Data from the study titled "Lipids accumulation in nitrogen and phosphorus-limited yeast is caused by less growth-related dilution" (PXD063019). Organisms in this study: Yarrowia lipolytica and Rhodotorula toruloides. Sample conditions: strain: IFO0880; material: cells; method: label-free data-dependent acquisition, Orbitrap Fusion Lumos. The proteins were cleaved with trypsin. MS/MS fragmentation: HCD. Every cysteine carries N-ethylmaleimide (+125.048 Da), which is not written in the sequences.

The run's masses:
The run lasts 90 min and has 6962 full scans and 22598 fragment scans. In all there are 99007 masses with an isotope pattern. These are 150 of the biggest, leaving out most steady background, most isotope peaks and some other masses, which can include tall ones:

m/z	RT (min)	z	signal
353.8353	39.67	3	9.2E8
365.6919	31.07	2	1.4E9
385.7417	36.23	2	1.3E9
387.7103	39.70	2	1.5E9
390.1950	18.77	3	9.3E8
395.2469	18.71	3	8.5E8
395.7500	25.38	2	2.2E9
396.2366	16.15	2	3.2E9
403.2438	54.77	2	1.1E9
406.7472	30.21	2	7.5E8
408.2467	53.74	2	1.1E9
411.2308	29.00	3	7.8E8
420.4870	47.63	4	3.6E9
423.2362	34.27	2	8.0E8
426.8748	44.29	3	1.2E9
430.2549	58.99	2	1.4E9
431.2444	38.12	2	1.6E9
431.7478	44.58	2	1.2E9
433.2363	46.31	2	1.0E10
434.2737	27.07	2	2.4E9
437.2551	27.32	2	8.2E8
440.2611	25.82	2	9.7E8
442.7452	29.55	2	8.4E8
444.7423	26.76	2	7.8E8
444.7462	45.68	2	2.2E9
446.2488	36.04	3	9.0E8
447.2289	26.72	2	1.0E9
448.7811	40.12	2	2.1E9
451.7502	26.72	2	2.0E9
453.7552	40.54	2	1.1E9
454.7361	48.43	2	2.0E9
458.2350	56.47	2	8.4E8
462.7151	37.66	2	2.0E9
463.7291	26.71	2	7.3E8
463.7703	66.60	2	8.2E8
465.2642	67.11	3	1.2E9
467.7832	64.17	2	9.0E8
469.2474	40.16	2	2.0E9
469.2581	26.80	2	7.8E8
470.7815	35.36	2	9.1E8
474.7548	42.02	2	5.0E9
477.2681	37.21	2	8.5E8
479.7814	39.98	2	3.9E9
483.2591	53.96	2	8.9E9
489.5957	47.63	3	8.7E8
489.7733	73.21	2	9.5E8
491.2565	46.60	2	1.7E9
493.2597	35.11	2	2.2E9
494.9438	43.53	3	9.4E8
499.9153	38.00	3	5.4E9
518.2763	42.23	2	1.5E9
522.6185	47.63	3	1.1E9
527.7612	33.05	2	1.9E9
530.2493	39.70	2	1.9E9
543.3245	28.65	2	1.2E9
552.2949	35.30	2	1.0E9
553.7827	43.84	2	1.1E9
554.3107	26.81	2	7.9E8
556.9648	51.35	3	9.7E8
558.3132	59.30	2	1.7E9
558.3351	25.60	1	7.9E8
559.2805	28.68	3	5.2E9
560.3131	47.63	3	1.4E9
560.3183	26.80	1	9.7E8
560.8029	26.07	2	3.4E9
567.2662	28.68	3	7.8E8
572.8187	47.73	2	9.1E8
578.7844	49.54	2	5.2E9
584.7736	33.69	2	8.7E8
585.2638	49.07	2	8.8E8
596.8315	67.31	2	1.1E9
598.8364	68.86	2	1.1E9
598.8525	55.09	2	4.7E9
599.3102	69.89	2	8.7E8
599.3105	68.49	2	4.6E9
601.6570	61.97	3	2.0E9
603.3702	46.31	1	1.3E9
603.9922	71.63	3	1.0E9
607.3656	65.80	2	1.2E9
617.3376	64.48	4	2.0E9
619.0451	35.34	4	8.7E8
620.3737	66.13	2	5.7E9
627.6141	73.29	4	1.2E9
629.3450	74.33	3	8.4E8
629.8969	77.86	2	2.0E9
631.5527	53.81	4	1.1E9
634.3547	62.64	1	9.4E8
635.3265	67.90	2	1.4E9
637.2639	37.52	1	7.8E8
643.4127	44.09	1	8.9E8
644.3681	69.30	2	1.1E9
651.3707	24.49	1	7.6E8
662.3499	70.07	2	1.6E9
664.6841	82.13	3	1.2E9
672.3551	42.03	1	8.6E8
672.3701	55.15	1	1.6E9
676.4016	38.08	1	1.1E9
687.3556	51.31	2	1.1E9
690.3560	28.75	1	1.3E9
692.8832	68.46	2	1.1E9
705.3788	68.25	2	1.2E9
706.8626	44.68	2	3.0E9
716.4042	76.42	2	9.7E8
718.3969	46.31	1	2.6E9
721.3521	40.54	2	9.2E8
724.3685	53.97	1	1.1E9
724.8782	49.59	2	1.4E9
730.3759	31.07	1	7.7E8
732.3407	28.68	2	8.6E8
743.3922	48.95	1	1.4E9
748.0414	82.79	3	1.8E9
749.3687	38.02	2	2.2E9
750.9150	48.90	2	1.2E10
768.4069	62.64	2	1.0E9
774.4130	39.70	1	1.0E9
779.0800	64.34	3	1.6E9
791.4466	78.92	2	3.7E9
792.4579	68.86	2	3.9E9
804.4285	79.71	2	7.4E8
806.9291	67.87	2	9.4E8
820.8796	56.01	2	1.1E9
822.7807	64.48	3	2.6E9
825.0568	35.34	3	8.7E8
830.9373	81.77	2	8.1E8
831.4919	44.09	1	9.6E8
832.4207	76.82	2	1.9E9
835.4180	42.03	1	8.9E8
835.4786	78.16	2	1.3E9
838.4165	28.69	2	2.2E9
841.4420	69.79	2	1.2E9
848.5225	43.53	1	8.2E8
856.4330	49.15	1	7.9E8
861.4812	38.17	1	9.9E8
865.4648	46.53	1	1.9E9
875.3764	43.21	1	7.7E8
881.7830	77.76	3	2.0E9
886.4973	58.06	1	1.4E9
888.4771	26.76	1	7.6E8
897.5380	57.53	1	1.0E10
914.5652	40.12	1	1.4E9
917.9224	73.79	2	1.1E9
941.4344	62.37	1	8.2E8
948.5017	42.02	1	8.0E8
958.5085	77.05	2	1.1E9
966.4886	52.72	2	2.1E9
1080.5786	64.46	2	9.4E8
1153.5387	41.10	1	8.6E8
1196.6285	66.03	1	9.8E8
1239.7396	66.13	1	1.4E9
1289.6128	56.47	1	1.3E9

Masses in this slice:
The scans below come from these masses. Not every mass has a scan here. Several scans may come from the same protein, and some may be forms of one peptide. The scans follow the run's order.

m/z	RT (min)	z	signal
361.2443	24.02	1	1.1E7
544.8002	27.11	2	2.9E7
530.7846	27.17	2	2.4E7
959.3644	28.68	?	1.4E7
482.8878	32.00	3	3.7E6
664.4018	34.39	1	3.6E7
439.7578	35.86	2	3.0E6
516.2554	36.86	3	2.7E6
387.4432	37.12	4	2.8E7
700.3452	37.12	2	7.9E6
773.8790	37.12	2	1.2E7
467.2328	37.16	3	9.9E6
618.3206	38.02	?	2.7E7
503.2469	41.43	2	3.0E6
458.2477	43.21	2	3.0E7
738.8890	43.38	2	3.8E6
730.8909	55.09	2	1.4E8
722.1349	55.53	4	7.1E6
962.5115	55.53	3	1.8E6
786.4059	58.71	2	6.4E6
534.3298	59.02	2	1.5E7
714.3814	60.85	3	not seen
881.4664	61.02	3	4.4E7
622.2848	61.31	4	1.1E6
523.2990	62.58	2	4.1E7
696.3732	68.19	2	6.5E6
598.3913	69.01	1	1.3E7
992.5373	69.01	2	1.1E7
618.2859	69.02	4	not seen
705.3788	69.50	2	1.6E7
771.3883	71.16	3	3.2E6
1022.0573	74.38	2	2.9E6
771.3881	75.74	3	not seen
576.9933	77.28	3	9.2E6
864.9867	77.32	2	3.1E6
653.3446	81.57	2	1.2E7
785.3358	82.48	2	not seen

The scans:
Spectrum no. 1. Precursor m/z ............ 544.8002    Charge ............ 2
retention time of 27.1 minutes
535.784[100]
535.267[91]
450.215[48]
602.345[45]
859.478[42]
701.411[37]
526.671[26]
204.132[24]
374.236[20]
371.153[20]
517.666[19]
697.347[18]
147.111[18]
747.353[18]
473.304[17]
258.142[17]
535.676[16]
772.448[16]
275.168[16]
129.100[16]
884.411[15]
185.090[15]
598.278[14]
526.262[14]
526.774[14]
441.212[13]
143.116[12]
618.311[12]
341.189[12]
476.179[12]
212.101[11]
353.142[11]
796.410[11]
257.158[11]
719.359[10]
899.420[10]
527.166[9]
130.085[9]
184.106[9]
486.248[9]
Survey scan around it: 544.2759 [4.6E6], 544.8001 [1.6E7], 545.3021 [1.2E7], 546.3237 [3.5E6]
Peak annotations:
y1 +K: 147.111
y2 +Q: 275.168
y3 +V: 374.236
y4 +V: 473.304
y5 +E: 602.345
y6 +V: 701.411
y7 +A: 772.448
y8 +S: 859.478
y1-H2O: 129.100
y1-NH3: 130.085
y2-H2O: 257.158
y2-NH3: 258.142
b2-H2O: 212.101
b4-NH3: 371.153
b6-H2O: 598.278
b7-H2O: 697.347
b8-H2O: 796.410
precursor-H2O 2+: 535.784
Rank 1: QTSAVEVVQK
Conf.: 0.99
Other candidates: none
Source protein: FGENESH: predicted gene_6.413 protein (FGENESH: predicted gene_6.413, A0A0K3CGG2)

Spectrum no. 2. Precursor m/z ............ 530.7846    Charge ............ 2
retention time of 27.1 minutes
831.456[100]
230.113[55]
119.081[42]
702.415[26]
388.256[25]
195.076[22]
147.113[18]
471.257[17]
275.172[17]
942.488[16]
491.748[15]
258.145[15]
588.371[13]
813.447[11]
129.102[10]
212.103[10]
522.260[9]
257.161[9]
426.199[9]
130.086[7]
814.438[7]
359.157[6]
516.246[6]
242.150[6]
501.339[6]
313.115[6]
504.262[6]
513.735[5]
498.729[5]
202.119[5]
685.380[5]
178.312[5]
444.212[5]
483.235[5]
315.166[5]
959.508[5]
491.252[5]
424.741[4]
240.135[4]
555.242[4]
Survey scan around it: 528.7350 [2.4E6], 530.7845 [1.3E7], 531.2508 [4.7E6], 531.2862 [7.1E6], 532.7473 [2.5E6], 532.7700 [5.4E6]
Peak annotations:
y1 +K: 147.113
y2 +Q: 275.172
y3 +L: 388.256
y4 +I: 501.339
y5 +S: 588.371
y6 +N: 702.415
y7 +E: 831.456
y8 +Q: 959.508
b2 +TQ: 230.113
b3 +E: 359.157
y1-H2O: 129.102
y1-NH3: 130.086
y2-H2O: 257.161
y2-NH3: 258.145
y7-H2O: 813.447
y7-NH3: 814.438
y8-NH3: 942.488
y8-H2O 2+: 471.257
b2-H2O: 212.103
a2: 202.119
LQ internal: 242.150
NSI internal: 315.166
ENSI internal: 444.212
Rank 1: TQENSILQK
Conf.: 0.99
Other candidates: none
Source protein: BY PROTMAP: gi|342318895|gb|EGU10851.1| putative Aif protein [Rhodotorula glutinis ATCC 204091] (FGENESH: predicted gene_15.162, A0A0K3CRB6)

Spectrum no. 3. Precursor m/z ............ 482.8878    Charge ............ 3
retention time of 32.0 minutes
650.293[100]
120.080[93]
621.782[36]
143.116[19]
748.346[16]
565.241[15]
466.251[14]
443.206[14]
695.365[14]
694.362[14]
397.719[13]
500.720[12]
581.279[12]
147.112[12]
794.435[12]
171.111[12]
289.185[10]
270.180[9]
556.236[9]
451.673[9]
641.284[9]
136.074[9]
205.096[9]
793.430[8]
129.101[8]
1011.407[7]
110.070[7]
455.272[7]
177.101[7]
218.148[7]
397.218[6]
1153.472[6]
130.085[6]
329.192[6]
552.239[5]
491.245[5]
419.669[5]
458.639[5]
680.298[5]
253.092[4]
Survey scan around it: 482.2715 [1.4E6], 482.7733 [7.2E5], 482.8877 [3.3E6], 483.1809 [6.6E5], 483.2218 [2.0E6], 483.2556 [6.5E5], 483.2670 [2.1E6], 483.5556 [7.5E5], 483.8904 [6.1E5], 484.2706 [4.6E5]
Peak annotations:
y1 +K: 147.112
y2 +A: 218.148
y3 +A: 289.185
y5 +SD: 491.245
y8 +GAE: 748.346
y9 2+ +H: 443.206
y10 2+ +D: 500.720
y11 2+ +E: 565.241
y12 2+ +L: 621.782
y13 2+ +G: 650.293
b2 +FG: 205.096
y1-H2O: 129.101
y1-NH3: 130.085
y11-H2O 2+: 556.236
y13-H2O 2+: 641.284
a2: 177.101
DH internal: 253.092
imm H: 110.070
imm F: 120.080
Rank 1: FGLEDHGAESDAAK
Conf.: 0.99
Other candidates: none
Source protein: Nicotinate phosphoribosyltransferase (FGENESH: predicted gene_12.200, A0A0K3CKI7)
Likely also present: GLVLDHGPR [z=2] - b2 171.111, b3 270.180, y3 329.192, y4 466.251, y5 581.279, y6 694.362, y7 793.430

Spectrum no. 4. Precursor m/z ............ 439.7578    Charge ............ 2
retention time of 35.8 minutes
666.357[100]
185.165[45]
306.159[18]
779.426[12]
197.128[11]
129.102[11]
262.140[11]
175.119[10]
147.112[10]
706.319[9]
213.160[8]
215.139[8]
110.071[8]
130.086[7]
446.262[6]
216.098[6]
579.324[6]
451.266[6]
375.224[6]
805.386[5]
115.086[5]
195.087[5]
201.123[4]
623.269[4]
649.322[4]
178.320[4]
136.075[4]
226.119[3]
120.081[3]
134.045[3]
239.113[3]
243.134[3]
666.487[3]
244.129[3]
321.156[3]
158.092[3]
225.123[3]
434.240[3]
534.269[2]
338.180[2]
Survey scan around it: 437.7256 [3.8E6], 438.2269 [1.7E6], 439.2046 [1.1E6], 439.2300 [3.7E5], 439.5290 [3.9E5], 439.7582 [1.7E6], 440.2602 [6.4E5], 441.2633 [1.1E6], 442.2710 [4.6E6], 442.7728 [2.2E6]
Peak annotations:
y1 +R: 175.119
y2 +Y: 338.180
y3 +L: 451.266
y4 +Q: 579.324
y5 +S: 666.357
b2 +VI: 213.160
y1-NH3: 158.092
y2-NH3: 321.156
y3-NH3: 434.240
a2: 185.165
IS internal: 201.123
SQ internal: 216.098
imm Y: 136.075
Rank 1: VISQLYR
Conf.: 0.98
Other candidates: none
Source protein: DNA polymerase (Rt10032_c01g0450, A0A511K7V3)

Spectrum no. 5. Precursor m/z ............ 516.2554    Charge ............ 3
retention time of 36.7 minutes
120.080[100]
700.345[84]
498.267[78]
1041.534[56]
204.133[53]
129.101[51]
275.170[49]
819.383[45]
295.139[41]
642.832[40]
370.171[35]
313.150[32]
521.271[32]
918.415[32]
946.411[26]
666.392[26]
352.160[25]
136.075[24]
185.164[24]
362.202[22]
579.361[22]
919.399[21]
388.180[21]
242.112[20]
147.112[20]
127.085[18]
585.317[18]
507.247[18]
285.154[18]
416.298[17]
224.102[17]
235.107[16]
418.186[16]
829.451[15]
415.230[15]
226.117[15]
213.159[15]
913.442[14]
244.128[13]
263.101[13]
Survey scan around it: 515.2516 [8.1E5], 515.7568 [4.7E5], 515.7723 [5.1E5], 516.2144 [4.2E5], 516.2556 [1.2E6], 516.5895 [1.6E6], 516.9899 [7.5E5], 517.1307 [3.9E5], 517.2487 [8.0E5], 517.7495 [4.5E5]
Peak annotations:
y1 +K: 147.112
y3 +LR: 416.298
y4 +Y: 579.361
y5 +S: 666.392
y6 +Y: 829.451
y6 2+: 415.230
y8 +PD: 1041.534
y8 2+: 521.271
y9 2+ +K: 585.317
y10 2+ +D: 642.832
y11 2+ +D: 700.345
b2 +FD: 263.101
y1-H2O: 129.101
a2: 235.107
DK internal: 244.128
imm F: 120.080
imm Y: 136.075
Rank 1: FDDKPDYSYLRK
Conf.: 0.99
Other candidates: none
Source protein: non-specific serine/threonine protein kinase (AAT19DRAFT_14153, A0A2T0AAU3)

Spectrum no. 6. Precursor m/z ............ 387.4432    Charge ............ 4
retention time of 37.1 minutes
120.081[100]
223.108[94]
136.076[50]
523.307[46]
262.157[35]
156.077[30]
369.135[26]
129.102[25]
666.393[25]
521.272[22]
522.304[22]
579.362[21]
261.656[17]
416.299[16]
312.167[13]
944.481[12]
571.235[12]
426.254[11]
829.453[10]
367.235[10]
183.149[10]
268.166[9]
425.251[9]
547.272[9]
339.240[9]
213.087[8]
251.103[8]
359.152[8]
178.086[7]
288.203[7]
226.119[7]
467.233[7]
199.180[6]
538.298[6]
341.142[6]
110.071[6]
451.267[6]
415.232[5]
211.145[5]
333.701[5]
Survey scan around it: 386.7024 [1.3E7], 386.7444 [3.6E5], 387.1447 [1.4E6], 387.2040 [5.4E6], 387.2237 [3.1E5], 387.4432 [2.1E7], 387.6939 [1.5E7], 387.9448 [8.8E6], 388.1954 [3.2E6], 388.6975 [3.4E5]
The same neutral mass as scan 5, in a different charge state and at about the same time. The peaks in common include that scan's y3, y4, y5, y6, y6 2+ and y8 2+.
Peak annotations:
y3 +LRK: 416.299
y4 +Y: 579.362
y5 +S: 666.393
y5 2+: 333.701
y6 +Y: 829.453
y6 2+: 415.232
y7 +D: 944.481
y8 2+ +P: 521.272
y11 3+ +DDK: 467.233
y1-H2O: 129.102
imm F: 120.081
imm Y: 136.076
Rank 1: FDDKPDYSYLRK
Conf.: 0.99
Other candidates: none
Source protein: non-specific serine/threonine protein kinase (AAT19DRAFT_14153, A0A2T0AAU3)

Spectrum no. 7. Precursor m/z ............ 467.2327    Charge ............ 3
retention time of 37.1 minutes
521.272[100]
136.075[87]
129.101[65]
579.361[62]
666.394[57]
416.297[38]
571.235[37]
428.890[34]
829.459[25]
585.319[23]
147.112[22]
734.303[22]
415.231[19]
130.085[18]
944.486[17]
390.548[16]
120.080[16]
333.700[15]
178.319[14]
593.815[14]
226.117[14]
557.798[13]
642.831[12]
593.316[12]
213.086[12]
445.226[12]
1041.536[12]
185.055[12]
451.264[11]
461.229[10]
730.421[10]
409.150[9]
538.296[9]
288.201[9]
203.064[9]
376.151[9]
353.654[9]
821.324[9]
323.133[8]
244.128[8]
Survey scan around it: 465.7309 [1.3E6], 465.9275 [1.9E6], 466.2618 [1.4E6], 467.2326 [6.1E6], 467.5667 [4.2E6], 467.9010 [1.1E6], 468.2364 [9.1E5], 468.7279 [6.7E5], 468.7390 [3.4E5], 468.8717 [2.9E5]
Against scan 6, this peptide measures about 147.07 Da lighter. Shared peaks include scan 6's y3, y4, y5, y5 2+, y6, y6 2+, y7 and y8 2+.
Peak annotations:
y1 +K: 147.112
y3 +LR: 416.297
y4 +Y: 579.361
y5 +S: 666.394
y5 2+: 333.700
y6 +Y: 829.459
y6 2+: 415.231
y7 +D: 944.486
y8 +P: 1041.536
y8 2+: 521.272
y9 2+ +K: 585.319
y9 3+: 390.548
y10 2+ +D: 642.831
y10 3+: 428.890
b5: 571.235
b6 +Y: 734.303
b7 +S: 821.324
y1-H2O: 129.101
y1-NH3: 130.085
a2: 203.064
precursor-H2O 3+: 461.229
PD internal: 213.086
DK internal: 244.128
PDY internal: 376.151
imm Y: 136.075
Rank 1: DDKPDYSYLRK
Conf.: 0.99
Other candidates: none
Source protein: non-specific serine/threonine protein kinase (AAT19DRAFT_14153, A0A2T0AAU3)

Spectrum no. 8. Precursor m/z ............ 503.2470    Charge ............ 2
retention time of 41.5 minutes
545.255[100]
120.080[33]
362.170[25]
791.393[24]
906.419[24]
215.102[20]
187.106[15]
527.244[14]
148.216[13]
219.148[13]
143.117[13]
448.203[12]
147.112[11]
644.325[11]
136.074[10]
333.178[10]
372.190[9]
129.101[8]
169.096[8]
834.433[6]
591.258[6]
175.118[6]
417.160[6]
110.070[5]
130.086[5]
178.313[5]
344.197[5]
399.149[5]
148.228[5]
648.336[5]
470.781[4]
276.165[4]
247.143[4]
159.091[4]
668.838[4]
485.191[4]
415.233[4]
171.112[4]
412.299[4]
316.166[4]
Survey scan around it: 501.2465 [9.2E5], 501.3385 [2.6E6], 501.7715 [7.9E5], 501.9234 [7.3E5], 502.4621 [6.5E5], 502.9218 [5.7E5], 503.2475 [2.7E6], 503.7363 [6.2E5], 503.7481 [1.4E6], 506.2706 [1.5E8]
Peak annotations:
y1 +K: 147.112
y3 +GE: 333.178
y4 +N[+0.9840]: 448.203
y5 +P: 545.255
y6 +V: 644.325
y7 +F: 791.393
y8 +D: 906.419
b2 +VD: 215.102
b3 +F: 362.170
y1-H2O: 129.101
y1-NH3: 130.086
y5-H2O: 527.244
a2: 187.106
FV-CO internal: 219.148
FV internal: 247.143
FVP internal: 344.197
PN[+0.9840]GE internal: 399.149
imm F: 120.080
Rank 1: VDFVPN[+0.9840]GEK
Conf.: 0.99
Other candidates: none
Source protein: Nicotinate phosphoribosyltransferase (FGENESH: predicted gene_12.200, A0A0K3CKI7)

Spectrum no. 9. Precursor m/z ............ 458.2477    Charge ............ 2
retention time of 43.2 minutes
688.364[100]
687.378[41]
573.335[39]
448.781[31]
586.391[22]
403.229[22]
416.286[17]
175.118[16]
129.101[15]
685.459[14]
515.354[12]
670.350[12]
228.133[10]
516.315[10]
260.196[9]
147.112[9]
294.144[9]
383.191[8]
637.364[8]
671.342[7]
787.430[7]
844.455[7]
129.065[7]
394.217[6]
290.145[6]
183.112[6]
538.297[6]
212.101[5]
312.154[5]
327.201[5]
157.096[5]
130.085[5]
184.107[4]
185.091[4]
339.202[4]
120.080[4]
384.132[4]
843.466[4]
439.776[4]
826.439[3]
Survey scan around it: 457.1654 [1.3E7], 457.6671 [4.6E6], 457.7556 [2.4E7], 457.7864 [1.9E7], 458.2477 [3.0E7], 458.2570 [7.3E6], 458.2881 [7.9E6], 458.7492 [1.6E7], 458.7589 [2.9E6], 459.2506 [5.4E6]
Peak annotations:
y1 +R: 175.118
y5: 573.335
y6 +D: 688.364
y7 +V: 787.430
y7 2+: 394.217
y8 +G: 844.455
b2 +AG: 129.065
b3 +V: 228.133
b7: 670.350
y6-NH3: 671.342
y8-H2O: 826.439
GV-CO internal: 129.101
GV internal: 157.096
Rank 1: AGVDEVVAR
Conf.: 0.70
Other candidates: something else (confidence 0.30)

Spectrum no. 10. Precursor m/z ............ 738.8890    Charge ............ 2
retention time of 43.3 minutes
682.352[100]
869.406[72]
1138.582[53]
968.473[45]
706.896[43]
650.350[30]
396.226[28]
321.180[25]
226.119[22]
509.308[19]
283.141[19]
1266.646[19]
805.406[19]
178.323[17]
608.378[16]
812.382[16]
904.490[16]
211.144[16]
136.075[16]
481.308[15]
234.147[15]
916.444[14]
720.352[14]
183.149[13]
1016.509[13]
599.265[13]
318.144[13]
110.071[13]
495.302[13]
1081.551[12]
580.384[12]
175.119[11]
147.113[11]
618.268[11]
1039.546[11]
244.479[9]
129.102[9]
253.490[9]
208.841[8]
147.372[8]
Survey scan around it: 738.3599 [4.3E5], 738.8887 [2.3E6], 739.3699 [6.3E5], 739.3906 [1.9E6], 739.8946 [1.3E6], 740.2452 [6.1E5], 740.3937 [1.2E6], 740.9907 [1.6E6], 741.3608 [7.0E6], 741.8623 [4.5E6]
Peak annotations:
y1 +K: 147.113
y2 +S: 234.147
y3 +S: 321.180
y8: 812.382
y9 +G: 869.406
y10 +V: 968.473
y11 +L: 1081.551
y12 +G: 1138.582
y13 +Q: 1266.646
y14 2+ +P: 682.352
b2 +LP: 211.144
b4 +QG: 396.226
b5 +L: 509.308
b6 +V: 608.378
y1-H2O: 129.102
y9-CH4SO: 805.406
y14-CH4SO 2+: 650.350
a2: 183.149
a6: 580.384
precursor-CH4SO 2+: 706.896
PQ internal: 226.119
PQG internal: 283.141
Rank 1: LPQGLVGGM[+15.9949]STVSSK
Conf.: 0.99
Other candidates: none
Source protein: FGENESH: predicted gene_6.413 protein (FGENESH: predicted gene_6.413, A0A0K3CGG2)

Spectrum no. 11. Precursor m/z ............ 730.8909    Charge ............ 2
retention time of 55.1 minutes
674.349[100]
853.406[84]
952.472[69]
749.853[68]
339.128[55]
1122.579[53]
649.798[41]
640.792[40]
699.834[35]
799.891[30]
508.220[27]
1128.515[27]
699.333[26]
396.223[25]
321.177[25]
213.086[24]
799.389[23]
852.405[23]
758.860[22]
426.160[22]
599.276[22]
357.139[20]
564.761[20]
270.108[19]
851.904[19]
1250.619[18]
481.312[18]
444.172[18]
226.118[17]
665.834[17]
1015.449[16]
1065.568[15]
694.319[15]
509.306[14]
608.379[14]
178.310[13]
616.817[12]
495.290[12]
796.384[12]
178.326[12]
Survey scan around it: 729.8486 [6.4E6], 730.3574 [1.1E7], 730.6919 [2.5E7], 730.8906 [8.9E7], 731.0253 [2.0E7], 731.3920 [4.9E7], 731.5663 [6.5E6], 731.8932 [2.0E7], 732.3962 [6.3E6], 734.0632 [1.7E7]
Compared with scan 10, the neutral mass is about 16.00 Da lighter. The peaks in common include that scan's b4, b5, b6 and y3. Shifted by that mass, divided by the ion's charge: that scan's y8 to 796.384, y9 to 853.406, y10 to 952.472, y12 to 1122.579, y14 2+ to 674.349.
Peak annotations:
y3 +SSK: 321.177
y8: 796.384
y9 +G: 853.406
y10 +V: 952.472
y12 +GL: 1122.579
y14 2+ +PQ: 674.349
b4: 396.223
b5 +L: 509.306
b6 +V: 608.379
y13-H2O 2+: 616.817
y14-NH3 2+: 665.834
a5: 481.312
PQ internal: 226.118
PQGLV internal: 495.290
Rank 1: LPQGLVGGMSTVSSK
Conf.: 0.99
Other candidates: none
Source protein: FGENESH: predicted gene_6.413 protein (FGENESH: predicted gene_6.413, A0A0K3CGG2)

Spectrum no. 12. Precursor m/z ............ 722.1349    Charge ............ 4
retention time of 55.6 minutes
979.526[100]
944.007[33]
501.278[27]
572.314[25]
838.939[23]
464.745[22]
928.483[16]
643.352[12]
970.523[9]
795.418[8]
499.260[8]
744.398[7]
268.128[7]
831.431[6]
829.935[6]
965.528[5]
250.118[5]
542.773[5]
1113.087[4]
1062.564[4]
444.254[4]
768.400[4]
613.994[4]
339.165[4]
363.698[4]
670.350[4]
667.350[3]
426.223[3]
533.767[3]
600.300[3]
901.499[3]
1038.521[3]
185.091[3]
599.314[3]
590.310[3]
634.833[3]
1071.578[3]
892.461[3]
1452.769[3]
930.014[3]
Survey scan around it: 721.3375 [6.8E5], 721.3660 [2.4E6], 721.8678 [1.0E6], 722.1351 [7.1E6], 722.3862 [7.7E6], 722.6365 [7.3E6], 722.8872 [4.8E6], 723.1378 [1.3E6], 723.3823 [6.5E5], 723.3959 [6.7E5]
Peak annotations:
y4: 444.254
y5 +G: 501.278
y6 +A: 572.314
y7 +A: 643.352
y8 +T: 744.398
y9 +S: 831.431
y10 +P: 928.483
y10 2+: 464.745
y19 2+: 901.499
b5: 499.260
b7 +PA: 667.350
b8 +T: 768.400
b11 2+ +TQS: 542.773
b12 2+ +L: 599.314
b13 2+ +A: 634.833
b14 2+ +A: 670.350
b15 +L: 1452.769
b16 2+ +H: 795.418
b17 2+ +S: 838.939
b19 2+ +PL: 944.007
b20 2+ +A: 979.526
b22 2+ +PS: 1071.578
y8-H2O 2+: 363.698
b9-H2O 2+: 426.223
b11-H2O 2+: 533.767
b12-H2O 2+: 590.310
b17-H2O 2+: 829.935
b20-H2O 2+: 970.523
b22-H2O 2+: 1062.564
b23-H2O 2+: 1113.087
SP internal: 185.091
Rank 1: SRSPAPATTQSLAALHSPLAPSTAAGATPR
Conf.: 0.99
Other candidates: none
Source protein: FGENESH: predicted gene_6.413 protein (FGENESH: predicted gene_6.413, A0A0K3CGG2)

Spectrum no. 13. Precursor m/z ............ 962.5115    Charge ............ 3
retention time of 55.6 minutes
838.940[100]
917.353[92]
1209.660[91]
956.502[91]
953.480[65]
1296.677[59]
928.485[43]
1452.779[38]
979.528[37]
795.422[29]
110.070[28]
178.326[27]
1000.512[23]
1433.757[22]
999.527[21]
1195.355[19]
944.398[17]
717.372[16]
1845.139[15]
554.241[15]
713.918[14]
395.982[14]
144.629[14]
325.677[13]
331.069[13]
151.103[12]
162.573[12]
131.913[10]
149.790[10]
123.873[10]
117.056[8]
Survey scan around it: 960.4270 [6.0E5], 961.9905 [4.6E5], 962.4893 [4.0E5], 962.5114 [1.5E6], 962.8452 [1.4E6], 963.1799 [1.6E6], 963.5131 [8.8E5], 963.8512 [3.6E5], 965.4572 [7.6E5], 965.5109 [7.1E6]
Same neutral mass as scan 12, at another charge and at about the same time. The peaks in common include scan 12's b15, b16 2+, b17 2+, b20 2+ and y10.
Peak annotations:
y10: 928.485
y11 +A: 999.527
y13 +PL: 1209.660
y14 +S: 1296.677
y15 +H: 1433.757
y15 2+: 717.372
b15: 1452.779
b16 2+ +H: 795.422
b17 2+ +S: 838.940
b20 2+ +PLA: 979.528
precursor-H2O 3+: 956.502
imm H: 110.070
Rank 1: SRSPAPATTQSLAALHSPLAPSTAAGATPR
Conf.: 0.60
Other candidates: something else (confidence 0.40)
Source protein: FGENESH: predicted gene_6.413 protein (FGENESH: predicted gene_6.413, A0A0K3CGG2), if the peptide is right

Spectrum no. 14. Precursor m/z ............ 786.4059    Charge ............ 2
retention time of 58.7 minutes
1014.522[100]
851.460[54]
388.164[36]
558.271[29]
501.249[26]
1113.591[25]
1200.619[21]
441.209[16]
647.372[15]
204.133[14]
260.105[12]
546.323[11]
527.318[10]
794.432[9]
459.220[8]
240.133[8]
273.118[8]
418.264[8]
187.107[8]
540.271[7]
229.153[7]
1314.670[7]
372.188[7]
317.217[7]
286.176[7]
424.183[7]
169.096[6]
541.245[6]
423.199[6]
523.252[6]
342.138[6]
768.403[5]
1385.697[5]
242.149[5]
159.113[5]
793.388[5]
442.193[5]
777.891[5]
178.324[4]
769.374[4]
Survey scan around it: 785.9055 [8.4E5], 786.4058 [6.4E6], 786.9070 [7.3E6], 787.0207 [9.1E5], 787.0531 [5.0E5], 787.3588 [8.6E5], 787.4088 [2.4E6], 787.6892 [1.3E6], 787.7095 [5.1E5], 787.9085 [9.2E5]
Peak annotations:
y2 +GK: 204.133
y3 +I: 317.217
y4 +T: 418.264
y6 +GA: 546.323
y7 +T: 647.372
y8 +F: 794.432
y9 +G: 851.460
y10 +Y: 1014.522
y11 +V: 1113.591
y12 +S: 1200.619
y13 +N: 1314.670
y14 +A: 1385.697
b2 +VS: 187.107
b4 +AN: 372.188
b5 +S: 459.220
b2-H2O: 169.096
b3-H2O: 240.133
b5-H2O: 441.209
b5-NH3: 442.193
b6-H2O: 540.271
a2: 159.113
precursor-NH3 2+: 777.891
SAN internal: 273.118
ATI internal: 286.176
Rank 1: VSANSVYGFTGATIGK
Conf.: 0.99
Other candidates: none
Source protein: DNA polymerase (Rt10032_c01g0450, A0A511K7V3)

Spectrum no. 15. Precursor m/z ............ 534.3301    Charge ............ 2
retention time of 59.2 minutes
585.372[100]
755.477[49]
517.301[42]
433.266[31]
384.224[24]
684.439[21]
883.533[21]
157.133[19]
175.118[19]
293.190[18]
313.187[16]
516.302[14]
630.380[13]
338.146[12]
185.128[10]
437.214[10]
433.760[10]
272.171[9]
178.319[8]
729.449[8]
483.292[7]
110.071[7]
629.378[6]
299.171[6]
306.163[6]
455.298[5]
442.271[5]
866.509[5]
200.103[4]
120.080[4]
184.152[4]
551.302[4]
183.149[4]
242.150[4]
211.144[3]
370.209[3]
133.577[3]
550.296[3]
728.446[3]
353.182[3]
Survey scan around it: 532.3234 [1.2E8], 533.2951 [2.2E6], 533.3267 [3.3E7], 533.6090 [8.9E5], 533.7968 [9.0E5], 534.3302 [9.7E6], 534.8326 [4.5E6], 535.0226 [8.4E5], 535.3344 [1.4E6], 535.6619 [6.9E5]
Peak annotations:
y1 +R: 175.118
y5: 585.372
y5 2+: 293.190
y6 +V: 684.439
y7 +A: 755.477
y8 +Q: 883.533
y8 2+: 442.271
b2 +AL: 185.128
b3 +Q: 313.187
b4 +A: 384.224
b5 +V: 483.292
y8-NH3: 866.509
y8-H2O 2+: 433.266
y8-NH3 2+: 433.760
a2: 157.133
a5: 455.298
QA internal: 200.103
LQ internal: 242.150
QAV internal: 299.171
Rank 1: ALQAVPSIIR
Conf.: 0.80
Other candidates: something else (confidence 0.20)
Source protein: E3 ubiquitin-protein ligase listerin (FGENESH: predicted gene_7.520, A0A0K3CF04), if the peptide is right

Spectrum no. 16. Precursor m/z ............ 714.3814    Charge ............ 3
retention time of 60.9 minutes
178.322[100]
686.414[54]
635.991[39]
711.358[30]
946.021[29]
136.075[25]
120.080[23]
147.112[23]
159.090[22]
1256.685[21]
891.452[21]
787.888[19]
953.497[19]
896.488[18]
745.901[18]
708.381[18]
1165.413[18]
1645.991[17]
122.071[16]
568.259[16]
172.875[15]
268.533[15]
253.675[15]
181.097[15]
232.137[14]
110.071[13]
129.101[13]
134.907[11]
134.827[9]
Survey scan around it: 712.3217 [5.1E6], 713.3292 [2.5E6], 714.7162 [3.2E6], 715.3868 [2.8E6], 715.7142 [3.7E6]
Peak annotations: no assignments
Rank 1: no confident match

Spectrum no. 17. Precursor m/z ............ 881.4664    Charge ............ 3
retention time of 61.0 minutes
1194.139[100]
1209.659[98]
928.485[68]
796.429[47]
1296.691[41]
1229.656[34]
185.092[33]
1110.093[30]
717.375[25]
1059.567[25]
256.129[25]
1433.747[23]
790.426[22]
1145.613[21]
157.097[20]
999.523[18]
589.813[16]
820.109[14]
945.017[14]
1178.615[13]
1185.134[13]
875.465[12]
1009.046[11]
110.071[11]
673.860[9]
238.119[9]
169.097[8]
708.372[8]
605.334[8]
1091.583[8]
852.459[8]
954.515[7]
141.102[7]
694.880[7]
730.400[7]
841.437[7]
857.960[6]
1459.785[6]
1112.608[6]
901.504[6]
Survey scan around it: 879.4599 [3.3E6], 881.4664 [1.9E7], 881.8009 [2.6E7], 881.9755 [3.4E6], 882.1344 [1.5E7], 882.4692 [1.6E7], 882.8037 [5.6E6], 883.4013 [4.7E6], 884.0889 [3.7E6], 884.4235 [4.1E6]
Compared with scan 12, this peptide measures about 243.13 Da lighter. The peaks in common include scan 12's y10 and y19 2+. Shifted by that mass, divided by the ion's charge: scan 12's b5 to 256.129 (b3 here), b15 to 1209.659 (b13 here), b16 2+ to 673.860 (b14 2+ here), b17 2+ to 717.375 (b15 2+ here), b20 2+ to 857.960 (b18 2+ here).
Peak annotations:
y10: 928.485
y11 +A: 999.523
y12 +L: 1112.608
y13 2+ +P: 605.334
y14 +S: 1296.691
y19 2+: 901.504
y20 2+ +S: 945.017
y21 2+ +Q: 1009.046
y22 2+ +T: 1059.567
y23 2+ +T: 1110.093
y24 2+ +A: 1145.613
y25 2+ +P: 1194.139
y25 3+: 796.429
y26 2+ +A: 1229.656
y26 3+: 820.109
y27 3+ +P: 852.459
b2 +SP: 185.092
b3 +A: 256.129
b13: 1209.659
b14 2+ +H: 673.860
b15 +S: 1433.747
b15 2+: 717.375
b18 2+ +PLA: 857.960
y25-H2O 2+: 1185.134
b3-H2O: 238.119
b15-H2O 2+: 708.372
a2: 157.097
precursor-H2O 3+: 875.465
PA-CO internal: 141.102
PA internal: 169.097
imm H: 110.071
Rank 1: SPAPATTQSLAALHSPLAPSTAAGATPR
Conf.: 0.99
Other candidates: none
Source protein: FGENESH: predicted gene_6.413 protein (FGENESH: predicted gene_6.413, A0A0K3CGG2)

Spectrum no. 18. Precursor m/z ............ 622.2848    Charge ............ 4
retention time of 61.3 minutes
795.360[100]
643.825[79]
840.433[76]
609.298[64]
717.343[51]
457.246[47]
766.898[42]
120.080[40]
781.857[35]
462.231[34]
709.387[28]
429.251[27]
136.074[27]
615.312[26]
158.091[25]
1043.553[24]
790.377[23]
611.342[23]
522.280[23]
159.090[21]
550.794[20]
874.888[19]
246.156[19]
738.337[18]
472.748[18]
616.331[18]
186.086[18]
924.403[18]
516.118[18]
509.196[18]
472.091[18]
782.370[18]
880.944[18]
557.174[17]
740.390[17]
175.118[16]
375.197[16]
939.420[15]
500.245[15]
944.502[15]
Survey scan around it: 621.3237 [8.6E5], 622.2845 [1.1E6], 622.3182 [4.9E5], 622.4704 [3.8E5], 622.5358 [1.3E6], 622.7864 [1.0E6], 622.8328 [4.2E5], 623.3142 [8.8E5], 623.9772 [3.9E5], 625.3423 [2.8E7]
Peak annotations:
y1 +R: 175.118
y2 +A: 246.156
y3 +E: 375.197
y4 +S: 462.231
y5 +F: 609.298
y6 +E: 738.337
y7 +G: 795.360
y8 +E: 924.403
b5: 611.342
b7 +WF: 944.502
b7 2+: 472.748
b8 +V: 1043.553
b8 2+: 522.280
b9 2+ +G: 550.794
b10 2+ +E: 615.312
b11 2+ +G: 643.825
b12 2+ +M[+15.9949]: 717.343
b13 2+ +E: 781.857
b15 2+ +EG: 874.888
b16 2+ +E: 939.420
y1-NH3: 158.091
imm F: 120.080
imm W: 159.090
Rank 1: RAFVHWFVGEGM[+15.9949]EEGEFSEAR
Conf.: 0.99
Other candidates: none
Source protein: Tubulin alpha chain (FGENESH: predicted gene_11.138, A0A0K3CRK8)

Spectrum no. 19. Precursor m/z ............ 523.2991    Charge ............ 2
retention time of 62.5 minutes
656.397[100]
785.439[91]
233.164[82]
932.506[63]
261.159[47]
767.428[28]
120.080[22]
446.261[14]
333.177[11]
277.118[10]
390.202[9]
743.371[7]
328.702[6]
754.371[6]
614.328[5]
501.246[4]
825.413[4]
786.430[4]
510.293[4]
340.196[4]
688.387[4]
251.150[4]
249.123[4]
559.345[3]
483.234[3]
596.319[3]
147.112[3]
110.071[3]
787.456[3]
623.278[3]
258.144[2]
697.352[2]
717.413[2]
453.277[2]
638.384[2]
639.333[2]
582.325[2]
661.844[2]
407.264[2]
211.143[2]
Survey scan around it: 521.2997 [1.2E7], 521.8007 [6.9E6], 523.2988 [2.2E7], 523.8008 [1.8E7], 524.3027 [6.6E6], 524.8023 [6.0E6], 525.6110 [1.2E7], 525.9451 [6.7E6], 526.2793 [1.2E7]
Peak annotations:
y1 +K: 147.112
y3 +GE: 333.177
y4 +L: 446.261
y5 +I: 559.345
y6 +P: 656.397
y6 2+: 328.702
y7 +E: 785.439
y8 +F: 932.506
b2 +IF: 261.159
b3 +E: 390.202
y2-H2O: 258.144
y6-H2O: 638.384
y7-H2O: 767.428
b5-H2O: 582.325
a2: 233.164
PI internal: 211.143
FE-CO internal: 249.123
FE internal: 277.118
PILGE internal: 510.293
imm F: 120.080
Rank 1: IFEPILGEK
Conf.: 0.99
Other candidates: none
Source protein: DNA polymerase (Rt10032_c01g0450, A0A511K7V3)

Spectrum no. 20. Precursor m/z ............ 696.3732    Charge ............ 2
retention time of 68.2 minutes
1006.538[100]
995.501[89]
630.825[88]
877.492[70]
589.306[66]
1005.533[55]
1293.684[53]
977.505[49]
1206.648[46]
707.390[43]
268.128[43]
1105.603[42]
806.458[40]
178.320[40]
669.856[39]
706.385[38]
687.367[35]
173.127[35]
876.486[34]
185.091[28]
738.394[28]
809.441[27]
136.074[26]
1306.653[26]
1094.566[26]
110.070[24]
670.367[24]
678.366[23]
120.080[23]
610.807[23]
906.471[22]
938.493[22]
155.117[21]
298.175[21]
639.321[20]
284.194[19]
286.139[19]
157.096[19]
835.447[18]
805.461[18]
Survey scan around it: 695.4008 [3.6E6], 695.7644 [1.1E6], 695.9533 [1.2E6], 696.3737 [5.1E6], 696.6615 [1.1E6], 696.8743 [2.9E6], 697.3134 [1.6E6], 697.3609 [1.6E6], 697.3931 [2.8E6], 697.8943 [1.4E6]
Peak annotations:
y6: 738.394
y7 +A: 809.441
y9 +GE: 995.501
y10 +V: 1094.566
y11 2+ +T[-18.0106]: 589.306
b3 +ITT[-18.0106]: 298.175
y12-H2O 2+: 630.825
precursor-H2O 2+: 687.367
VGE-H2O internal: 268.128
VGE internal: 286.139
imm Y: 136.074
Rank 1: ITT[-18.0106]VGEAIDYISK
Conf.: 0.70
Other candidates: IT[-18.0106]TVGEAIDYISK (confidence 0.20)
The site of the modification is ambiguous.
Source protein: Acyl carrier protein (RHTO0S_08e04808g, A0A061B1B7)

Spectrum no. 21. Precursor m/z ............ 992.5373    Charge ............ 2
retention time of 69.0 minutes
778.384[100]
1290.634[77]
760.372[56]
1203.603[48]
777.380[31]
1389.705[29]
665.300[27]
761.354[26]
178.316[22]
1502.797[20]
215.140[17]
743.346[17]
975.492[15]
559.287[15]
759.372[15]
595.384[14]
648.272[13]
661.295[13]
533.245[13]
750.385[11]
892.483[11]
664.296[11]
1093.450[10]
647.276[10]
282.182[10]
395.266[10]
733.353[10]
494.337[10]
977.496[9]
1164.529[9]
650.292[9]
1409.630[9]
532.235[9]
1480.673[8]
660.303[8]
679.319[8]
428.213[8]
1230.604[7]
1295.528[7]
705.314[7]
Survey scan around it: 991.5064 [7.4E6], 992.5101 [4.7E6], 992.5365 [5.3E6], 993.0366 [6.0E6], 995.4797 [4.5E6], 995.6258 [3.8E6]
Peak annotations:
y13: 1203.603
y14 +S: 1290.634
y15 +V: 1389.705
y16 +L: 1502.797
y19 2+ +PAL: 892.483
b6: 595.384
PAL internal: 282.182
PALL internal: 395.266
PALLV internal: 494.337
Rank 1: VTPALLVSPSSASETAALGGR
Conf.: 0.90
Other candidates: none
Source protein: BY PROTMAP: gi|342318895|gb|EGU10851.1| putative Aif protein [Rhodotorula glutinis ATCC 204091] (FGENESH: predicted gene_15.162, A0A0K3CRB6)

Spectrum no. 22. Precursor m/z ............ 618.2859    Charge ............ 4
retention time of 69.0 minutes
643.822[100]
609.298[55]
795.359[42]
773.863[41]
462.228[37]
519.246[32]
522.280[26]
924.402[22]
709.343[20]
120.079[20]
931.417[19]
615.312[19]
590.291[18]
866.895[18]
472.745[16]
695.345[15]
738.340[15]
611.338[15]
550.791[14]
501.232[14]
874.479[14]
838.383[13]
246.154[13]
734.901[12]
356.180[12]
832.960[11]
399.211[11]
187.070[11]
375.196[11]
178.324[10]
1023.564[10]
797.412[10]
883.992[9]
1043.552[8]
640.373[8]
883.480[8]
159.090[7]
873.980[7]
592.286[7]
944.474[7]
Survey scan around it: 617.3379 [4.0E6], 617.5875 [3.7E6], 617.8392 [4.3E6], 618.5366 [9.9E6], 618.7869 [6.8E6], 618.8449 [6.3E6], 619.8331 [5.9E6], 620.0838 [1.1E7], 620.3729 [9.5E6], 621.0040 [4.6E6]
Against scan 18, this peptide measures about 16.00 Da lighter. The peaks in common include scan 18's b11 2+, y2, y3, y4, y5, y6, y7 and y8. Moved by the same mass, divided by the ion's charge: that scan's b12 2+ to 709.343, b13 2+ to 773.863, b15 2+ to 866.895, b16 2+ to 931.417.
Peak annotations:
y2 +AR: 246.154
y3 +E: 375.196
y4 +S: 462.228
y5 +F: 609.298
y6 +E: 738.340
y7 +G: 795.359
y8 +E: 924.402
b5: 611.338
b6 +W: 797.412
b6 2+: 399.211
b7 2+ +F: 472.745
b8 +V: 1043.552
b8 2+: 522.280
b9 2+ +G: 550.791
b10 2+ +E: 615.312
b11 2+ +G: 643.822
b12 2+ +M: 709.343
b13 2+ +E: 773.863
b14 2+ +E: 838.383
b15 2+ +G: 866.895
b16 2+ +E: 931.417
GE internal: 187.070
imm F: 120.079
imm W: 159.090
Rank 1: RAFVHWFVGEGMEEGEFSEAR
Conf.: 0.99
Other candidates: none
Source protein: Tubulin alpha chain (FGENESH: predicted gene_11.138, A0A0K3CRK8)

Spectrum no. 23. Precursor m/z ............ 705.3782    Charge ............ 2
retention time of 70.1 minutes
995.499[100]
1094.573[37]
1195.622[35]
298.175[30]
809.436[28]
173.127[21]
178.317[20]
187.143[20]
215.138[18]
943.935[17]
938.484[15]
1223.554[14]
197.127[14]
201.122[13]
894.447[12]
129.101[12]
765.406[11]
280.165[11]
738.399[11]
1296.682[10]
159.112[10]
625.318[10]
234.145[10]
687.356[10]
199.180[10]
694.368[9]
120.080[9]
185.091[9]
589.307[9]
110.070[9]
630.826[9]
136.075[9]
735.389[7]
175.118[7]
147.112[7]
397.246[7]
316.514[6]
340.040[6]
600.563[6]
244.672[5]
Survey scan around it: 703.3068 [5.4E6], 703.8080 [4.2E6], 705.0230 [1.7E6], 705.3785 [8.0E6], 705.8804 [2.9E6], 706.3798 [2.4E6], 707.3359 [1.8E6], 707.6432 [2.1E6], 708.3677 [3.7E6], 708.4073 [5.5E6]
Peak annotations:
y1 +K: 147.112
y2 +S: 234.145
y5 +DYI: 625.318
y6 +I: 738.399
y7 +A: 809.436
y8 +E: 938.484
y9 +G: 995.499
y10 +V: 1094.573
y11 +T: 1195.622
y12 +T: 1296.682
b2 +IT: 215.138
y1-H2O: 129.101
y11-H2O 2+: 589.307
b2-H2O: 197.127
b3-H2O: 298.175
b4-H2O: 397.246
a2: 187.143
TV-CO internal: 173.127
TV internal: 201.122
imm Y: 136.075
Rank 1: ITTVGEAIDYISK
Conf.: 0.99
Other candidates: none
Source protein: Acyl carrier protein (RHTO0S_08e04808g, A0A061B1B7)

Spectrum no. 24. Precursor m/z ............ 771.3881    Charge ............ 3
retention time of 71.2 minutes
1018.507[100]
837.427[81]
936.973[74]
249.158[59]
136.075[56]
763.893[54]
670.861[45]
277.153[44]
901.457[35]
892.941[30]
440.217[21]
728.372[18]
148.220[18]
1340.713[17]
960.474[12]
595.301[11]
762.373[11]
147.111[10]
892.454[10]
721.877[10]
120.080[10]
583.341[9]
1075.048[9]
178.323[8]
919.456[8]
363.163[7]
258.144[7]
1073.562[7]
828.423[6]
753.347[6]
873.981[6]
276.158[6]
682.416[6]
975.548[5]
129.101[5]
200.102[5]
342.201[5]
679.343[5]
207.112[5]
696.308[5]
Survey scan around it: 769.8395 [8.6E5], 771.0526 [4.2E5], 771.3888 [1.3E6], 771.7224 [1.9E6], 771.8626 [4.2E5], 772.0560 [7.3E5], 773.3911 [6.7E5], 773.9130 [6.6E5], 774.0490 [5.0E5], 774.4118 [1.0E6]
Peak annotations:
y1 +K: 147.111
y2 +E: 276.158
y9: 960.474
y10 +L: 1073.562
y13 +GPL: 1340.713
y13 2+: 670.861
y14 2+ +D: 728.372
y15 2+ +A: 763.893
y16 2+ +F: 837.427
y17 2+ +Q: 901.457
y18 2+ +A: 936.973
y19 2+ +Y: 1018.507
y19 3+: 679.343
y20 2+ +L: 1075.048
b2 +YL: 277.153
b3 +Y: 440.217
y1-H2O: 129.101
y2-H2O: 258.144
y7-H2O: 828.423
y17-H2O 2+: 892.454
y17-NH3 2+: 892.941
a2: 249.158
AQ internal: 200.102
YAQ internal: 363.163
imm F: 120.080
imm Y: 136.075
Rank 1: YLYAQFADGPLLGGRDDAIEK
Conf.: 0.99
Other candidates: none
Source protein: FGENESH: predicted gene_6.413 protein (FGENESH: predicted gene_6.413, A0A0K3CGG2)

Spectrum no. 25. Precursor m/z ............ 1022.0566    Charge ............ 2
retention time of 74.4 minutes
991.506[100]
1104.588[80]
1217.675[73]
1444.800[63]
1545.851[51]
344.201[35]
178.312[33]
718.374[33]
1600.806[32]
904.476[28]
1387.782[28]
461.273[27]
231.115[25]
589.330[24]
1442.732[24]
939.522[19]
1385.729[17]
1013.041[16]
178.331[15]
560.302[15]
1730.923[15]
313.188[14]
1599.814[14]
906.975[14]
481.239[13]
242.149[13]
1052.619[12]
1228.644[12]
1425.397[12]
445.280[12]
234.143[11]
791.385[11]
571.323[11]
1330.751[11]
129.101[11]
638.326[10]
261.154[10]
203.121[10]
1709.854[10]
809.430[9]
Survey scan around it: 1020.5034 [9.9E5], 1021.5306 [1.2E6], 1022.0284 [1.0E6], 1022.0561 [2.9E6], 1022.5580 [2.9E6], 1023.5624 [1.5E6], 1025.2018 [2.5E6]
Peak annotations:
y2 +SK: 234.143
y5 +GGL: 461.273
y6 +Q: 589.330
y7 +E: 718.374
y9 +SV: 904.476
y10 +S: 991.506
y11 +L: 1104.588
y12 +L: 1217.675
y13 +L: 1330.751
y14 +G: 1387.782
y15 +G: 1444.800
y16 +T: 1545.851
y18 +GQ: 1730.923
b3 +ALG: 242.149
b4 +A: 313.188
b11: 939.522
b12 +L: 1052.619
y1-H2O: 129.101
y6-H2O: 571.323
b6-NH3: 481.239
b8-H2O: 638.326
precursor-H2O 2+: 1013.041
Rank 1: ALGAGQTGGLLLSSVEQGGLSK
Conf.: 0.99
Other candidates: none
Source protein: FGENESH: predicted gene_6.413 protein (FGENESH: predicted gene_6.413, A0A0K3CGG2)

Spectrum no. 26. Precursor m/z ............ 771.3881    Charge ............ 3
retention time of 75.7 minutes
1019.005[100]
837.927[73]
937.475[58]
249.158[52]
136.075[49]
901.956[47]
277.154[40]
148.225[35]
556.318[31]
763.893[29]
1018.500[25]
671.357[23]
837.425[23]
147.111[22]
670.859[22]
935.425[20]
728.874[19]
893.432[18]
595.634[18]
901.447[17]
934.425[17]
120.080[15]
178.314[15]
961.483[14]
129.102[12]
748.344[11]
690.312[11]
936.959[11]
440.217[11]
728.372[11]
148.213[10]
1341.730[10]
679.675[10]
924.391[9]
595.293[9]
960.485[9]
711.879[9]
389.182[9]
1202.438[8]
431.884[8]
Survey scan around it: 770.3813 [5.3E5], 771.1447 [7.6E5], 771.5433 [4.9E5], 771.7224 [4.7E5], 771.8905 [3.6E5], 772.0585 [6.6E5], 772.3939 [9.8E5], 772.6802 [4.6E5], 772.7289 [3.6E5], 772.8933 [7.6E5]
The same precursor as scan 24, but 5 min later. Recurring here: that scan's b3, y1, y13 2+, y14 2+, y15 2+, y16 2+, y17 2+ and y19 2+.
Peak annotations:
y1 +K: 147.111
y13 2+: 670.859
y14 2+ +D: 728.372
y15 2+ +A: 763.893
y16 2+ +F: 837.425
y17 2+ +Q: 901.447
y19 2+ +YA: 1018.500
b2 +YL: 277.154
b3 +Y: 440.217
b19 2+: 1019.005
y1-H2O: 129.102
a2: 249.158
imm F: 120.080
imm Y: 136.075
y13 2+ 13C: 671.357
Rank 1: YLYAQFADGPLLGGRDDAIEK
Conf.: 0.99
Other candidates: none
Source protein: FGENESH: predicted gene_6.413 protein (FGENESH: predicted gene_6.413, A0A0K3CGG2)

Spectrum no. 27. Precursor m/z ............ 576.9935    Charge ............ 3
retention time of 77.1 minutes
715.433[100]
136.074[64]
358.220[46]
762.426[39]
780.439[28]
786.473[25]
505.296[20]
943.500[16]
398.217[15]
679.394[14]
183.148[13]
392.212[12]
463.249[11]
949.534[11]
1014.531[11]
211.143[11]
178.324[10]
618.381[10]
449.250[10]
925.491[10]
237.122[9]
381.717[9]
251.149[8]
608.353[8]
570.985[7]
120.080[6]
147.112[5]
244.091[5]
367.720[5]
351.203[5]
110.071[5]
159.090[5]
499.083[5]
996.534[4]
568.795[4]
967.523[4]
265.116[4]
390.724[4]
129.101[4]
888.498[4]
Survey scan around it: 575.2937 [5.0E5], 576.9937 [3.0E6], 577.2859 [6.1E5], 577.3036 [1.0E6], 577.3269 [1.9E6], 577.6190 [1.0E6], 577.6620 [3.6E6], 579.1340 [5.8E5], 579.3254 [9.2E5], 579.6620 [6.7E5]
Peak annotations:
y1 +K: 147.112
y4 +SAS: 392.212
y5 +I: 505.296
y6 +I: 618.381
y7 +P: 715.433
y7 2+: 358.220
y8 +A: 786.473
y9 +Y: 949.534
b2 +IH: 251.149
b3 +F: 398.217
b5 +PL: 608.353
b6 +A: 679.394
b7 +T: 780.439
b7 2+: 390.724
b8 +Y: 943.500
b9 +A: 1014.531
y1-H2O: 129.101
b7-H2O: 762.426
b7-H2O 2+: 381.717
b8-H2O: 925.491
b8-H2O 2+: 463.249
b9-H2O: 996.534
precursor-H2O 3+: 570.985
PL-CO internal: 183.148
PL internal: 211.143
TY-CO internal: 237.122
TY internal: 265.116
imm H: 110.071
imm F: 120.080
imm Y: 136.074
Rank 1: IHFPLATYAPIISASK
Conf.: 0.99
Other candidates: none
Source protein: Tubulin alpha chain (FGENESH: predicted gene_11.138, A0A0K3CRK8)

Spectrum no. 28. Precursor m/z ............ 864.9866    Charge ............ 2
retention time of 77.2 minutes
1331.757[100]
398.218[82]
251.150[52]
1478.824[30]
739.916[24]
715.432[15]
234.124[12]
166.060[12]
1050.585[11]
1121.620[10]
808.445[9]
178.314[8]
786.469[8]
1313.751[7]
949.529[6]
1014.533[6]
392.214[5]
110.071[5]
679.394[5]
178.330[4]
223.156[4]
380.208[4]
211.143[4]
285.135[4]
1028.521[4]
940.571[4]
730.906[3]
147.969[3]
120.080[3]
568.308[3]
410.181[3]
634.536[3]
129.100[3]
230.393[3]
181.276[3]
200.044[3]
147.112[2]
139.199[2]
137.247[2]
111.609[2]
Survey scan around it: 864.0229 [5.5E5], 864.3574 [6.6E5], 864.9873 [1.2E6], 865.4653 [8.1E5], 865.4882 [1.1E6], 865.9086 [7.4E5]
Same neutral mass as scan 27, in a different charge state and at about the same time. Shared peaks include scan 27's b3, b6, b9, y1, y4, y7, y8 and y9.
Peak annotations:
y1 +K: 147.112
y4 +SAS: 392.214
y7 +PII: 715.432
y8 +A: 786.469
y9 +Y: 949.529
y10 +T: 1050.585
y11 +A: 1121.620
y13 +PL: 1331.757
y14 +F: 1478.824
y14 2+: 739.916
y15 2+ +H: 808.445
b2 +IH: 251.150
b3 +F: 398.218
b6 +PLA: 679.394
b9 +TYA: 1014.533
y1-H2O: 129.100
y13-H2O: 1313.751
y14-H2O 2+: 730.906
b3-H2O: 380.208
a2: 223.156
PL internal: 211.143
HF internal: 285.135
imm H: 110.071
imm F: 120.080
Rank 1: IHFPLATYAPIISASK
Conf.: 0.99
Other candidates: none
Source protein: Tubulin alpha chain (FGENESH: predicted gene_11.138, A0A0K3CRK8)

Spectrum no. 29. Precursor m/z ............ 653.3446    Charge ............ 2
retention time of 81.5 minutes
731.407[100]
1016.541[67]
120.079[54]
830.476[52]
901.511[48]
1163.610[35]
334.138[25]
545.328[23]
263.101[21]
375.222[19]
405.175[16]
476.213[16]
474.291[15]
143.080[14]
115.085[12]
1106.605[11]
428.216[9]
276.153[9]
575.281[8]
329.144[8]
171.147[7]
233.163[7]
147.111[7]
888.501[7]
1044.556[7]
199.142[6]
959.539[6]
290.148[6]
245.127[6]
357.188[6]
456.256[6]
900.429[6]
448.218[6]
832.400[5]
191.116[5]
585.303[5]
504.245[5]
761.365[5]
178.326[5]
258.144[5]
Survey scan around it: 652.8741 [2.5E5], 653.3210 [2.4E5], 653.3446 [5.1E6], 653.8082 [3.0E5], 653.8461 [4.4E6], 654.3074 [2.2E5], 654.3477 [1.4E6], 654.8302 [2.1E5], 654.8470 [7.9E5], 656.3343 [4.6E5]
Peak annotations:
y1 +K: 147.111
y2 +E: 276.153
y3 +V: 375.222
y4 +V: 474.291
y5 +A: 545.328
y6 +W: 731.407
y7 +V: 830.476
y8 +A: 901.511
y9 +D: 1016.541
y10 +F: 1163.610
b2 +AA: 143.080
b3 +F: 290.148
b4 +D: 405.175
b5 +A: 476.213
b6 +V: 575.281
b7 +W: 761.365
b8 +A: 832.400
y2-H2O: 258.144
a2: 115.085
a5: 448.218
VV-CO internal: 171.147
VV internal: 199.142
FD internal: 263.101
AFD internal: 334.138
VWAV internal: 456.256
imm F: 120.079
Rank 1: AAFDAVWAVVEK
Conf.: 0.99
Other candidates: none
Source protein: E3 ubiquitin-protein ligase listerin (FGENESH: predicted gene_7.520, A0A0K3CF04)

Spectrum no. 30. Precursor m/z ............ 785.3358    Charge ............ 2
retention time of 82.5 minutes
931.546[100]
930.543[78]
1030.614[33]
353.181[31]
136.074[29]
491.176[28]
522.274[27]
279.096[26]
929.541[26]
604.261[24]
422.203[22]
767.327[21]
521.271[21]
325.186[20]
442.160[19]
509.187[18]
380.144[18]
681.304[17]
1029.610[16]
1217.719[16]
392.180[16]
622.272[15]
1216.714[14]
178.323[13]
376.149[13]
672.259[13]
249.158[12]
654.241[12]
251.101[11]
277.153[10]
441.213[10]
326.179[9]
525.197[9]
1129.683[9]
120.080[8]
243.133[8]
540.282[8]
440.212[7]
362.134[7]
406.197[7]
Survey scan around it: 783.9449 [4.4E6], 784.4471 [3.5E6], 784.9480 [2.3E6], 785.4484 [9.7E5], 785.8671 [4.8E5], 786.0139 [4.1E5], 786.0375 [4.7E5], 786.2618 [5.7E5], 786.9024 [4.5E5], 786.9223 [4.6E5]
Peak annotations: no assignments
Rank 1: no confident match

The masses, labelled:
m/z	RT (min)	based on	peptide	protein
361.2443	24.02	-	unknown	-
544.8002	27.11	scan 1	QTSAVEVVQK	FGENESH: predicted gene_6.413 protein (A0A0K3CGG2)
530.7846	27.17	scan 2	TQENSILQK	BY PROTMAP: gi|342318895|gb|EGU10851.1| putative Aif protein [Rhodotorula glutinis ATCC 204091] (A0A0K3CRB6)
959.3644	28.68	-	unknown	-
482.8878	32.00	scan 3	FGLEDHGAESDAAK	Nicotinate phosphoribosyltransferase (A0A0K3CKI7)
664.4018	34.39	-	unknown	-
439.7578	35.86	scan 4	VISQLYR	DNA polymerase (A0A511K7V3)
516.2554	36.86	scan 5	FDDKPDYSYLRK	non-specific serine/threonine protein kinase (A0A2T0AAU3)
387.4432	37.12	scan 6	FDDKPDYSYLRK	non-specific serine/threonine protein kinase (A0A2T0AAU3)
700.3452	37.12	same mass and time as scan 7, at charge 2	DDKPDYSYLRK	non-specific serine/threonine protein kinase (A0A2T0AAU3)
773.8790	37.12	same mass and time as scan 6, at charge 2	FDDKPDYSYLRK	non-specific serine/threonine protein kinase (A0A2T0AAU3)
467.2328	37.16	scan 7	DDKPDYSYLRK	non-specific serine/threonine protein kinase (A0A2T0AAU3)
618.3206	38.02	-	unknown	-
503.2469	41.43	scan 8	VDFVPN[+0.9840]GEK	Nicotinate phosphoribosyltransferase (A0A0K3CKI7)
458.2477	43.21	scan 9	AGVDEVVAR (uncertain)	-
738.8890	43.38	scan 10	LPQGLVGGM[+15.9949]STVSSK	FGENESH: predicted gene_6.413 protein (A0A0K3CGG2)
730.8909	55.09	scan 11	LPQGLVGGMSTVSSK	FGENESH: predicted gene_6.413 protein (A0A0K3CGG2)
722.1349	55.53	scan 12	SRSPAPATTQSLAALHSPLAPSTAAGATPR	FGENESH: predicted gene_6.413 protein (A0A0K3CGG2)
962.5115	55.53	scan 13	SRSPAPATTQSLAALHSPLAPSTAAGATPR (uncertain)	FGENESH: predicted gene_6.413 protein (A0A0K3CGG2), if the peptide is right
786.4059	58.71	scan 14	VSANSVYGFTGATIGK	DNA polymerase (A0A511K7V3)
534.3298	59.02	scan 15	ALQAVPSIIR (uncertain)	E3 ubiquitin-protein ligase listerin (A0A0K3CF04), if the peptide is right
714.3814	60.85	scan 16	unknown	-
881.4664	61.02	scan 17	SPAPATTQSLAALHSPLAPSTAAGATPR	FGENESH: predicted gene_6.413 protein (A0A0K3CGG2)
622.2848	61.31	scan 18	RAFVHWFVGEGM[+15.9949]EEGEFSEAR	Tubulin alpha chain (A0A0K3CRK8)
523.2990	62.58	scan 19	IFEPILGEK	DNA polymerase (A0A511K7V3)
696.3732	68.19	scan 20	ITT[-18.0106]VGEAIDYISK (site uncertain)	Acyl carrier protein (A0A061B1B7)
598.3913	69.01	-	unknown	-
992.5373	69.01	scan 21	VTPALLVSPSSASETAALGGR	BY PROTMAP: gi|342318895|gb|EGU10851.1| putative Aif protein [Rhodotorula glutinis ATCC 204091] (A0A0K3CRB6)
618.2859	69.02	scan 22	RAFVHWFVGEGMEEGEFSEAR	Tubulin alpha chain (A0A0K3CRK8)
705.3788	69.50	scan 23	ITTVGEAIDYISK	Acyl carrier protein (A0A061B1B7)
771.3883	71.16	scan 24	YLYAQFADGPLLGGRDDAIEK	FGENESH: predicted gene_6.413 protein (A0A0K3CGG2)
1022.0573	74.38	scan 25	ALGAGQTGGLLLSSVEQGGLSK	FGENESH: predicted gene_6.413 protein (A0A0K3CGG2)
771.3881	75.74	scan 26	YLYAQFADGPLLGGRDDAIEK	FGENESH: predicted gene_6.413 protein (A0A0K3CGG2)
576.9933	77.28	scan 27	IHFPLATYAPIISASK	Tubulin alpha chain (A0A0K3CRK8)
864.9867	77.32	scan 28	IHFPLATYAPIISASK	Tubulin alpha chain (A0A0K3CRK8)
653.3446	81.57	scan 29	AAFDAVWAVVEK	E3 ubiquitin-protein ligase listerin (A0A0K3CF04)
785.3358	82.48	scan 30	unknown	-

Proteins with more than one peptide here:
- Scans 1, 10, 11, 12, 17, 24, 25 and 26: 6 peptides of FGENESH: predicted gene_6.413 protein (FGENESH: predicted gene_6.413, A0A0K3CGG2). These scans cover residues 67-96, 156-177, 366-380, 676-685 and 817-837 of its 1161 residues. Scan 13 may belong here too.
- Scans 2 and 21: 2 peptides of BY PROTMAP: gi|342318895|gb|EGU10851.1| putative Aif protein [Rhodotorula glutinis ATCC 204091] (FGENESH: predicted gene_15.162, A0A0K3CRB6). These scans cover residues 173-181 and 412-432 of its 545 residues.
- Scans 3 and 8: 2 peptides of Nicotinate phosphoribosyltransferase (FGENESH: predicted gene_12.200, A0A0K3CKI7). These scans cover residues 106-114 and 436-449 of its 454 residues.
- Scans 4, 14 and 19: 3 peptides of DNA polymerase (Rt10032_c01g0450, A0A511K7V3). These scans cover residues 801-807, 886-901 and 1157-1165 of its 1292 residues.
- Scans 5, 6 and 7: 2 peptides of non-specific serine/threonine protein kinase (AAT19DRAFT_14153, A0A2T0AAU3). These scans cover residues 260-271 of its 378 residues.
- Scans 18, 22, 27 and 28: 2 peptides of Tubulin alpha chain (FGENESH: predicted gene_11.138, A0A0K3CRK8). These scans cover residues 266-281 and 403-423 of its 448 residues.